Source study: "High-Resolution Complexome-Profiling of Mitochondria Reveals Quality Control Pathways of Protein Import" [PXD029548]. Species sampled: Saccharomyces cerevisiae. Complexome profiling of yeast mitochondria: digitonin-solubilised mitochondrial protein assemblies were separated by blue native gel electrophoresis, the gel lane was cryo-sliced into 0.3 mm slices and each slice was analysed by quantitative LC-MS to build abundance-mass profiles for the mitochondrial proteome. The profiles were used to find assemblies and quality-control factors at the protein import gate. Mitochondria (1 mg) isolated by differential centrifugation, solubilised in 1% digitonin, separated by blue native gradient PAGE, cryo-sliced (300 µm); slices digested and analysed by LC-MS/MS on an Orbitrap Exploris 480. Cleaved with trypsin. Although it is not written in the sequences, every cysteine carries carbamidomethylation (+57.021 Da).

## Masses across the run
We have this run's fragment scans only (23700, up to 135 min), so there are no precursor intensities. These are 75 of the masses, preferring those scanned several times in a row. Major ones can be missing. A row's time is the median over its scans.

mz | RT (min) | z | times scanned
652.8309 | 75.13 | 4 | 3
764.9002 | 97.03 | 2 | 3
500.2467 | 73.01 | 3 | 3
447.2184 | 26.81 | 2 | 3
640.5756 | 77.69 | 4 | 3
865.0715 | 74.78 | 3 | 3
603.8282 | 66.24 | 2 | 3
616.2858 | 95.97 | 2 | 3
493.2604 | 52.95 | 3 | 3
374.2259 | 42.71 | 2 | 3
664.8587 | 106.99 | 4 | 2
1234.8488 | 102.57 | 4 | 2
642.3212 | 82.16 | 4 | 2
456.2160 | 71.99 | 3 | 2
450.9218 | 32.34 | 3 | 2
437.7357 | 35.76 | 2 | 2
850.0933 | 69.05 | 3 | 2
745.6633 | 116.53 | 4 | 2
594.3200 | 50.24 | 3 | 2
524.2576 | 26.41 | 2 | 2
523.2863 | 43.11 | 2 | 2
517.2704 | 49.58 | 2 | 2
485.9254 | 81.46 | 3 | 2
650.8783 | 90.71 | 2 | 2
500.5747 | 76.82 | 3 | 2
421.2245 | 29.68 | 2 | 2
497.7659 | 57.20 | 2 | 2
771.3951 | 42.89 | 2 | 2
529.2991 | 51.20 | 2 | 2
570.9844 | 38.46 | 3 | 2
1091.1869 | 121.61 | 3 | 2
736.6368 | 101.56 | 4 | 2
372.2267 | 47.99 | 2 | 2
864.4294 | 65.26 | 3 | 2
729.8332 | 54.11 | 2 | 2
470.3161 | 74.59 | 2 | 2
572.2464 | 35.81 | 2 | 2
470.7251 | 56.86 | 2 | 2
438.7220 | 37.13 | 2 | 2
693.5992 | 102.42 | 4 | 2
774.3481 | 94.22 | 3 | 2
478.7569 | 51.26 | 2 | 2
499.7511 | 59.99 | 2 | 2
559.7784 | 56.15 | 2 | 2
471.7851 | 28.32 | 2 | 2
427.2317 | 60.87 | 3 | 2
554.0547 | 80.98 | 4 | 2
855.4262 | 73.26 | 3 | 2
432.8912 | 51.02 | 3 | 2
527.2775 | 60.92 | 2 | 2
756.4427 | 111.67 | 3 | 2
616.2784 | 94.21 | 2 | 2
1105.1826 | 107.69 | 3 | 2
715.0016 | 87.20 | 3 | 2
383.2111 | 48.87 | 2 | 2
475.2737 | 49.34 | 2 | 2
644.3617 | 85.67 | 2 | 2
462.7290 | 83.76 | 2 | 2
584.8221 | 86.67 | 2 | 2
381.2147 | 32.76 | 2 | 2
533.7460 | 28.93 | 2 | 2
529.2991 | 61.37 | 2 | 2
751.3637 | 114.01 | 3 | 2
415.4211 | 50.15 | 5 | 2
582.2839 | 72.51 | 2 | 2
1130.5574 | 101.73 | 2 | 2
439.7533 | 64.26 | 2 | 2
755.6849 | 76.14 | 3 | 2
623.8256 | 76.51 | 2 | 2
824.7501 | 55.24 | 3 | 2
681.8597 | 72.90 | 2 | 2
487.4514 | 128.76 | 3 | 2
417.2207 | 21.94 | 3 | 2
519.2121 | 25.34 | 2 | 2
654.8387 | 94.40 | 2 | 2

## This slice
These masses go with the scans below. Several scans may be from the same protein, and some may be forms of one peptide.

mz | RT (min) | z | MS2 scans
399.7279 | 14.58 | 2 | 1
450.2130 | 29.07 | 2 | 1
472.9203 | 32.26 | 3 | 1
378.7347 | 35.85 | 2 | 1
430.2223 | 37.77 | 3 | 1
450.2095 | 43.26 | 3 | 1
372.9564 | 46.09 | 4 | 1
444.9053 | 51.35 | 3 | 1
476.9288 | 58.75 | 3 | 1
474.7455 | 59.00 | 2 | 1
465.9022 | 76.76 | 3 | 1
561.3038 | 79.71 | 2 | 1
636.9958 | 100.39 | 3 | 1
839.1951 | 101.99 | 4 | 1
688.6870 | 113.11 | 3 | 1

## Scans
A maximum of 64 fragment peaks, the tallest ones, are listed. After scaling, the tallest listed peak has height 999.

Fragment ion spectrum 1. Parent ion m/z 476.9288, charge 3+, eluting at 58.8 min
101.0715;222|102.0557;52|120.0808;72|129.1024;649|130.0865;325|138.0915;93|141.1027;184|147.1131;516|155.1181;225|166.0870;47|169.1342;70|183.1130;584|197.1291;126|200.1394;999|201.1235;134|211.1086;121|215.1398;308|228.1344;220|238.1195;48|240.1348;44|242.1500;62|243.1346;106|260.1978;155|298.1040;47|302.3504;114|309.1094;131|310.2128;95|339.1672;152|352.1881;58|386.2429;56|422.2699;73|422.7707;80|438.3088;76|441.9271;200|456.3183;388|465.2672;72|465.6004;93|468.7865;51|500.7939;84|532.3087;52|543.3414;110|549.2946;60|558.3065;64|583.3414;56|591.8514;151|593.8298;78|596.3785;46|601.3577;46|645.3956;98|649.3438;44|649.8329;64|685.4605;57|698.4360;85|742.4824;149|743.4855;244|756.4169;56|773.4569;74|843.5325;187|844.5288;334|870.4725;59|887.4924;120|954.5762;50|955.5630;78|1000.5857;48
Annotation: [(101.0715, "imm(Q)"), (102.0557, "imm(E)"), (129.1024, "y1-H2O"), (130.0865, "y1-NH3"), (147.1131, "y1"), (215.1398, "a2"), (243.1346, "b2"), (386.2429, "y3-NH3"), (500.7939, "y8^2"), (532.3087, "y4"), (549.2946, "y9-H2O^2"), (558.3065, "y9^2"), (593.8298, "y10^2"), (645.3956, "y5"), (649.3438, "y11-H2O^2"), (649.8329, "y11-NH3^2"), (756.4169, "y6-NH3"), (773.4569, "y6"), (870.4725, "y7-NH3"), (887.4924, "y7"), (1000.5857, "y8")]
Possible sequences: {"LEADLNQLEQKK": 0.99}
Source protein: Mitochondrial inner membrane i-AAA protease supercomplex subunit MGR3 (MGR3, Q04472)

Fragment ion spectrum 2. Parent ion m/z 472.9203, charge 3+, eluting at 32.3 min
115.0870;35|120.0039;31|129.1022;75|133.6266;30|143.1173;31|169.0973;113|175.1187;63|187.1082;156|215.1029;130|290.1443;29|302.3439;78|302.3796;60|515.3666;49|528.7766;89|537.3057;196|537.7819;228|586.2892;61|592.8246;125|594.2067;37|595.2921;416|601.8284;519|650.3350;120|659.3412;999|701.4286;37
Annotation: [(129.1022, "y1-H2O"), (187.1082, "a2"), (215.1029, "b2"), (515.3666, "y4"), (537.3057, "y9^2"), (592.8246, "y10-H2O^2"), (601.8284, "y10^2"), (650.3350, "y11-H2O^2"), (659.3412, "y11^2"), (701.4286, "y6")]
Possible sequences: {"VDESERGEVLRK": 0.90}
Source protein: Mitochondrial inner membrane i-AAA protease supercomplex subunit MGR3 (MGR3, Q04472)

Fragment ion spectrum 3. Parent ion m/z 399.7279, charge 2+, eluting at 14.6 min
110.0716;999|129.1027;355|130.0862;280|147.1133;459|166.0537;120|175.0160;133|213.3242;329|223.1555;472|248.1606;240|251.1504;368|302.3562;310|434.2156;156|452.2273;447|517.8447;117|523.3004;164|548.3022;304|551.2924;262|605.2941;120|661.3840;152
Annotation: [(110.0716, "imm(H)"), (129.1027, "y1-H2O"), (130.0862, "y1-NH3"), (147.1133, "y1"), (223.1555, "a2"), (248.1606, "y2"), (251.1504, "b2"), (434.2156, "b4-H2O"), (452.2273, "b4"), (523.3004, "a5"), (548.3022, "y5"), (551.2924, "b5"), (661.3840, "y6")]
Possible sequences: {"HLSNVTK": 0.99}
Source protein: Oxaloacetate tautomerase FMP41, mitochondrial (FMP41, P53889)

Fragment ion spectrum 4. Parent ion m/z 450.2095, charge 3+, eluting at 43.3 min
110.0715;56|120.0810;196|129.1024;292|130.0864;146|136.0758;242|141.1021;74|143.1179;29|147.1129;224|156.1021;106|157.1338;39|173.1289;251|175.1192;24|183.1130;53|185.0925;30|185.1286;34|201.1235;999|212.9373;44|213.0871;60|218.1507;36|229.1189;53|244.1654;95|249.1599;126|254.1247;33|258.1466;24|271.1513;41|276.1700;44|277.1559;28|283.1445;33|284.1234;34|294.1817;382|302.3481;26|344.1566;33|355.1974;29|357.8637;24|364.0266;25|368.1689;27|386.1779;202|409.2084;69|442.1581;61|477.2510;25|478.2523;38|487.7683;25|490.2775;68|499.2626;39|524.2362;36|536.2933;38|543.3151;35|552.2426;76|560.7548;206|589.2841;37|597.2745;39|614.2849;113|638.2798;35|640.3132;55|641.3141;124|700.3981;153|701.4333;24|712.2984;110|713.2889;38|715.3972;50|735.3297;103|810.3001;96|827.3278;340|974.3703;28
Annotation: [(120.0810, "imm(F)"), (129.1024, "y1-H2O"), (130.0864, "y1-NH3"), (147.1129, "y1"), (185.0925, "int(DP-CO)"), (201.1235, "a2"), (213.0871, "int(DP)"), (229.1189, "b2"), (271.1513, "int(NR)"), (276.1700, "y2-H2O"), (277.1559, "y2-NH3"), (294.1817, "y2"), (368.1689, "y6^2"), (386.1779, "int(NRD)"), (409.2084, "y3"), (442.1581, "int(DPND)"), (499.2626, "b4"), (524.2362, "y4"), (552.2426, "y9-NH3^2"), (560.7548, "y9^2"), (614.2849, "b5"), (638.2798, "y5"), (735.3297, "y6")]
Possible sequences: {"DINRDPNDDFK": 0.99}
Source protein: Mitochondrial inner membrane i-AAA protease supercomplex subunit MGR3 (MGR3, Q04472)

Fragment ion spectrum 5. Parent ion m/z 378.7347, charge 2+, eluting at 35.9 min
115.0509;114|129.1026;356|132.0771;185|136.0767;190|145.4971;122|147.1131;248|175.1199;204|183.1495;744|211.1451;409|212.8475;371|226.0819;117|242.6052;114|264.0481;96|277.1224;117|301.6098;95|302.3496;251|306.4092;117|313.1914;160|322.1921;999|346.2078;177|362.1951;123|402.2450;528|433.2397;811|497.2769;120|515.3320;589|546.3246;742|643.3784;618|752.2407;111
Annotation: [(129.1026, "y1-H2O"), (147.1131, "y1"), (183.1495, "a2"), (211.1451, "b2"), (313.1914, "y6-H2O^2"), (322.1921, "y6^2"), (346.2078, "y3"), (433.2397, "y4"), (546.3246, "y5"), (643.3784, "y6")]
Possible sequences: {"LPLSAQK": 0.98}
Source protein: Mitochondrial inner membrane i-AAA protease supercomplex subunit MGR3 (MGR3, Q04472)

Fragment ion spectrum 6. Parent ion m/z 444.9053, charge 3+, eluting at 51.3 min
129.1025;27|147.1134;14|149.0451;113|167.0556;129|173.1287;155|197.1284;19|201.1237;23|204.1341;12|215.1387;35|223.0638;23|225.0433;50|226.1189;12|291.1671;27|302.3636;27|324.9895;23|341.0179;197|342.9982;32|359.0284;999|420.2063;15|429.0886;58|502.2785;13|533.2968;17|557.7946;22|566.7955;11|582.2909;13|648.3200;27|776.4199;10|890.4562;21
Annotation: [(129.1025, "y1-H2O"), (147.1134, "y1"), (173.1287, "a2"), (201.1237, "b2"), (204.1341, "y2"), (291.1671, "y3"), (420.2063, "y4"), (502.2785, "y9^2"), (533.2968, "y5"), (557.7946, "y10-H2O^2"), (566.7955, "y10^2"), (648.3200, "y6"), (776.4199, "y7"), (890.4562, "y8")]
Possible sequences: {"SLEINKDIESGK": 0.99}
Source protein: Mitochondrial inner membrane i-AAA protease supercomplex subunit MGR3 (MGR3, Q04472)

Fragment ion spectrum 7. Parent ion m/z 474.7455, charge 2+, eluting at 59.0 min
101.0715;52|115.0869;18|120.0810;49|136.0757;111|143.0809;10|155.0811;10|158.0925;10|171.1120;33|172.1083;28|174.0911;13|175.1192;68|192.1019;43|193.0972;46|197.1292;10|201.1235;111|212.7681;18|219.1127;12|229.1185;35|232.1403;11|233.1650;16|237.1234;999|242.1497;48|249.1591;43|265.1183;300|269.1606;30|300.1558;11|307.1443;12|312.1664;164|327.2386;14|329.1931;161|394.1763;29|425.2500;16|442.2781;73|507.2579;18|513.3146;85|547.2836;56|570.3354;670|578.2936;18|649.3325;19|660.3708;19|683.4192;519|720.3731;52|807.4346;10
Annotation: [(201.1235, "a2"), (229.1185, "b2"), (300.1558, "b3"), (307.1443, "y2"), (394.1763, "y3"), (507.2579, "y4"), (578.2936, "y5"), (649.3325, "y6"), (720.3731, "y7")]
Possible sequences: {"DIAAALSCK": 0.90}
Source protein: Mitochondrial inner membrane i-AAA protease supercomplex subunit MGR3 (MGR3, Q04472)
Probable co-eluting peptide: TYIGALPGR (2+), giving y1 175.1192, y2 232.1403, b2 265.1183, y3 329.1931, y4 442.2781, y5 513.3146, y6 570.3354, y7 683.4192

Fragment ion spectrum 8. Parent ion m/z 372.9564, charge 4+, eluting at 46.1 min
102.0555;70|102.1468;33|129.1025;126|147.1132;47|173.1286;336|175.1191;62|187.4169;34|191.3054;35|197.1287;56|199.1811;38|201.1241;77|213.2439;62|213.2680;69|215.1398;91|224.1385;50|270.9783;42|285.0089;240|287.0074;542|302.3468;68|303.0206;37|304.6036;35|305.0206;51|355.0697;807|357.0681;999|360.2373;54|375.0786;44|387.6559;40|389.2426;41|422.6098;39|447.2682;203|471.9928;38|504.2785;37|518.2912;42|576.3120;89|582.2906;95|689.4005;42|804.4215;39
Against scan 6, this peptide measures about 156.10 Da heavier. Shared peaks include that scan's b2. Shifted by that mass: that scan's y2 to 360.2373 (y3 here), y3 to 447.2682 (y4 here), y4 to 576.3120 (y5 here), y5 to 689.4005 (y6 here), y6 to 804.4215 (y7 here).
Annotation: [(102.0555, "imm(E)"), (173.1286, "a2"), (175.1191, "y1"), (201.1241, "b2"), (224.1385, "y4^2"), (360.2373, "y3"), (447.2682, "y4"), (576.3120, "y5"), (689.4005, "y6"), (804.4215, "y7")]
Possible sequences: {"SLEINKDIESGKR": 0.99}
Source protein: Mitochondrial inner membrane i-AAA protease supercomplex subunit MGR3 (MGR3, Q04472)

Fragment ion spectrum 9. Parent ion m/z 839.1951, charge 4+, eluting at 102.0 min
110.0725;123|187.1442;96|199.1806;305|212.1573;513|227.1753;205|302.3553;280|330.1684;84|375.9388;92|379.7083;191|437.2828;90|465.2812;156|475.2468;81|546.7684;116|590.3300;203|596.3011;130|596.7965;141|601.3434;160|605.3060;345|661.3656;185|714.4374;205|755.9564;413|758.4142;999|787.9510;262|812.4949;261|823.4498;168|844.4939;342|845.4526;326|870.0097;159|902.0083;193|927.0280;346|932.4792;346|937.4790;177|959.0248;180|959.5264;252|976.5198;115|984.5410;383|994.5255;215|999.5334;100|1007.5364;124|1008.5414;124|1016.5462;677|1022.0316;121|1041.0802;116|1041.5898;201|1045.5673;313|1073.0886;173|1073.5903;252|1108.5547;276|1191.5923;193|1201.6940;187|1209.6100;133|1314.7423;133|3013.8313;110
Annotation: no ion series assigned
Possible sequences: no peptide assigned

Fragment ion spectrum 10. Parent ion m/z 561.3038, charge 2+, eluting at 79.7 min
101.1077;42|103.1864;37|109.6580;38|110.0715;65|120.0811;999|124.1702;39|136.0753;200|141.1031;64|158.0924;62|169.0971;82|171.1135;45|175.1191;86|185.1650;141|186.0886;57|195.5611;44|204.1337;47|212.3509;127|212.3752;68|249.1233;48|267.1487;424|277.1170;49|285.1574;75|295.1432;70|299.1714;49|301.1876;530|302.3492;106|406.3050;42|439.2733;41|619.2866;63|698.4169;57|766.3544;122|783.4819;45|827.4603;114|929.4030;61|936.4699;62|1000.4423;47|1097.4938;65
Annotation: [(101.1077, "imm(K)"), (120.0811, "imm(F)"), (204.1337, "y2"), (249.1233, "int(FE-CO)"), (267.1487, "a2"), (277.1170, "int(FE)"), (295.1432, "b2"), (299.1714, "int(ALN)"), (301.1876, "y3"), (698.4169, "y7"), (827.4603, "y8")]
Possible sequences: {"FFEALNVPGK": 0.90}
Source protein: Mitochondrial inner membrane i-AAA protease supercomplex subunit MGR3 (MGR3, Q04472)

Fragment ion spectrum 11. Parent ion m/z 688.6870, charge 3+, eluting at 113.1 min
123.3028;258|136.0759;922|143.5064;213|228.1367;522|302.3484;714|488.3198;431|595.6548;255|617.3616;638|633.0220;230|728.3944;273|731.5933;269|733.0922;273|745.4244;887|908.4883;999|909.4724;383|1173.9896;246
Annotation: [(136.0759, "imm(Y)"), (228.1367, "b2"), (488.3198, "y4"), (617.3616, "y5"), (728.3944, "y6-NH3"), (745.4244, "y6"), (908.4883, "y7")]
Possible sequences: {"LNMLEEAQNLYQELLSR": 0.90}
Source protein: Mitochondrial inner membrane i-AAA protease supercomplex subunit MGR3 (MGR3, Q04472)

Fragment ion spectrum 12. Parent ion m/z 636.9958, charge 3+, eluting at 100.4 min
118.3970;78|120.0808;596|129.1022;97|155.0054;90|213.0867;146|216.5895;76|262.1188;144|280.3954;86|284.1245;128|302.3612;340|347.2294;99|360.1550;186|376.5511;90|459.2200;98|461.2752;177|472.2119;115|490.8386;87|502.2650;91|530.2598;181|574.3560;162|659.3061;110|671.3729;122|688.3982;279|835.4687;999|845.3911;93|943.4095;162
Annotation: [(120.0808, "imm(F)"), (129.1022, "y1-H2O"), (213.0867, "int(PD)"), (262.1188, "int(FN)"), (284.1245, "b3"), (347.2294, "y3"), (360.1550, "int(PDF)"), (461.2752, "y4"), (502.2650, "a5"), (530.2598, "b5"), (574.3560, "y5"), (659.3061, "b6"), (671.3729, "y6-NH3"), (688.3982, "y6"), (835.4687, "y7"), (943.4095, "b9-H2O")]
Possible sequences: {"APDFVESNTIFNLNTVK": 0.99}
Source protein: Cytochrome c oxidase subunit 1 (COX1, P00401)

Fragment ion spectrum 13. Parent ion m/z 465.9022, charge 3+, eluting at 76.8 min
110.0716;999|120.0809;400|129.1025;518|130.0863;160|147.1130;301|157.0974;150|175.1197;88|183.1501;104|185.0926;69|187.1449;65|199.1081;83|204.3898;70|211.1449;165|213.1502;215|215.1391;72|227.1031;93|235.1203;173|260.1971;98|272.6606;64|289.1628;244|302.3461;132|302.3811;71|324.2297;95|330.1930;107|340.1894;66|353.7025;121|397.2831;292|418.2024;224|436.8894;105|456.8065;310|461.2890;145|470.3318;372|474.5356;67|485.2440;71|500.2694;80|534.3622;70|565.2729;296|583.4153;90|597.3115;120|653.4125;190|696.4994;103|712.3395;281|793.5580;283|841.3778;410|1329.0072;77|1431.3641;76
Annotation: [(120.0809, "imm(F)"), (157.0974, "a2"), (175.1197, "y1"), (185.0926, "b2"), (289.1628, "y2"), (340.1894, "int(PEL)"), (418.2024, "y3"), (436.8894, "y10^3"), (485.2440, "y7^2"), (500.2694, "int(ELKE)"), (565.2729, "y4"), (597.3115, "y9-H2O^2"), (712.3395, "y5"), (841.3778, "y6")]
Possible sequences: {"SPELKEFFENR": 0.99}
Source protein: Mitochondrial inner membrane i-AAA protease supercomplex subunit MGR3 (MGR3, Q04472)
Probable co-eluting peptide: HPLLPLLK (2+), giving y1 147.1130, b2 235.1203, y2 260.1971, b4 461.2890, y4 470.3318, y5 583.4153, y6 696.4994, y7 793.5580

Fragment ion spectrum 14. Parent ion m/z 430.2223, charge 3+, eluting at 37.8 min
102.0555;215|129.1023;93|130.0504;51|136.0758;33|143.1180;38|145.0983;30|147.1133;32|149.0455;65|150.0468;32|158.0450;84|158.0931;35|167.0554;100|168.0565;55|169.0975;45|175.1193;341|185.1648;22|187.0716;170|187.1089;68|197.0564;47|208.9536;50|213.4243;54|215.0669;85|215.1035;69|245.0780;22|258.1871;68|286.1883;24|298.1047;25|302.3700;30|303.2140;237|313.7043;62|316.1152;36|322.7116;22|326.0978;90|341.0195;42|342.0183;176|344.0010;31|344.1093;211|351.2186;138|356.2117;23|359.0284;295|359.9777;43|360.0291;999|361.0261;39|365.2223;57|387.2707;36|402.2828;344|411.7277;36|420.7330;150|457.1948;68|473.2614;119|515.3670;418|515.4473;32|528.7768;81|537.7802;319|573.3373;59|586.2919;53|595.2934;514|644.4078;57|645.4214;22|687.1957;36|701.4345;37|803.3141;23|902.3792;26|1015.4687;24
Relative to scan 2, the neutral mass is about 128.09 Da lighter. Shared peaks include scan 2's b2. Moved by the same mass, divided by the ion's charge: that scan's y4 to 387.2707 (y3 here), y6 to 573.3373 (y5 here), y9^2 to 473.2614 (y8^2 here), y10^2 to 537.7802 (y9^2 here), y11^2 to 595.2934 (y10^2 here).
Annotation: [(102.0555, "imm(E)"), (158.0931, "y1-NH3"), (175.1193, "y1"), (187.1089, "a2"), (215.1035, "b2"), (356.2117, "y6-H2O^2"), (365.2223, "y6^2"), (387.2707, "y3"), (420.7330, "y7-H2O^2"), (473.2614, "y8^2"), (528.7768, "y9-H2O^2"), (537.7802, "y9^2"), (573.3373, "y5"), (586.2919, "y10-H2O^2"), (595.2934, "y10^2"), (902.3792, "b8")]
Possible sequences: {"VDESERGEVLR": 0.99}
Source protein: Mitochondrial inner membrane i-AAA protease supercomplex subunit MGR3 (MGR3, Q04472)

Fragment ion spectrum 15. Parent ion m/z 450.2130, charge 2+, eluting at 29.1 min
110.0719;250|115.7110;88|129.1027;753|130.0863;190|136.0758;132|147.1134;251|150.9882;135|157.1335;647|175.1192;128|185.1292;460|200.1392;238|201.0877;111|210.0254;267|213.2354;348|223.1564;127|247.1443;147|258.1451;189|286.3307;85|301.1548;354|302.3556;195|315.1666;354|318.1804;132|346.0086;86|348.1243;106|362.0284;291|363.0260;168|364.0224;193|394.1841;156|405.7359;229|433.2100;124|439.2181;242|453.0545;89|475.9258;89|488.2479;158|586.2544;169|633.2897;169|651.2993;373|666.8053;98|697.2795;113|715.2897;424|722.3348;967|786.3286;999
Annotation: [(129.1027, "y1-H2O"), (130.0863, "y1-NH3"), (136.0758, "imm(Y)"), (147.1134, "y1"), (157.1335, "a2"), (185.1292, "b2"), (258.1451, "y2-H2O"), (348.1243, "int(AEM[+15.9949])"), (439.2181, "y3"), (586.2544, "y4"), (651.2993, "y5-CH4SO"), (697.2795, "y5-H2O"), (715.2897, "y5"), (722.3348, "y6-CH4SO"), (786.3286, "y6")]
Possible sequences: {"IAEM[+15.9949]YEK": 0.99}
Source protein: Mitochondrial inner membrane i-AAA protease supercomplex subunit MGR3 (MGR3, Q04472)

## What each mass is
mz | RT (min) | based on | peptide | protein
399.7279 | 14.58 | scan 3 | HLSNVTK | FMP41
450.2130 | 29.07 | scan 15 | IAEM[+15.9949]YEK | MGR3
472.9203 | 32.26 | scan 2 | VDESERGEVLRK | MGR3
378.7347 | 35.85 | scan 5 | LPLSAQK | MGR3
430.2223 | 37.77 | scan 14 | VDESERGEVLR | MGR3
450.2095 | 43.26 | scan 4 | DINRDPNDDFK | MGR3
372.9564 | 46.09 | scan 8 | SLEINKDIESGKR | MGR3
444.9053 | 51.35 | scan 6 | SLEINKDIESGK | MGR3
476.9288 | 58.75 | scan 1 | LEADLNQLEQKK | MGR3
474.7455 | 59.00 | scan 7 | DIAAALSCK | MGR3
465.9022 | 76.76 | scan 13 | SPELKEFFENR | MGR3
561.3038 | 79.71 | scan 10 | FFEALNVPGK | MGR3
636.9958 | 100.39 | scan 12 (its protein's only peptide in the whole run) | APDFVESNTIFNLNTVK | COX1 (rests on one peptide)
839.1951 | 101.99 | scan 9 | unknown | -
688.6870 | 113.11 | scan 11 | LNMLEEAQNLYQELLSR | MGR3

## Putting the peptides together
- Scans 1, 2, 4, 5, 6, 7, 8, 10, 11, 13, 14 and 15: 12 peptides of Mitochondrial inner membrane i-AAA protease supercomplex subunit MGR3 (MGR3, Q04472). These scans cover residues 104-110, 160-205, 213-225, 242-252, 261-271, 321-329 and 364-375 of its 501 residues.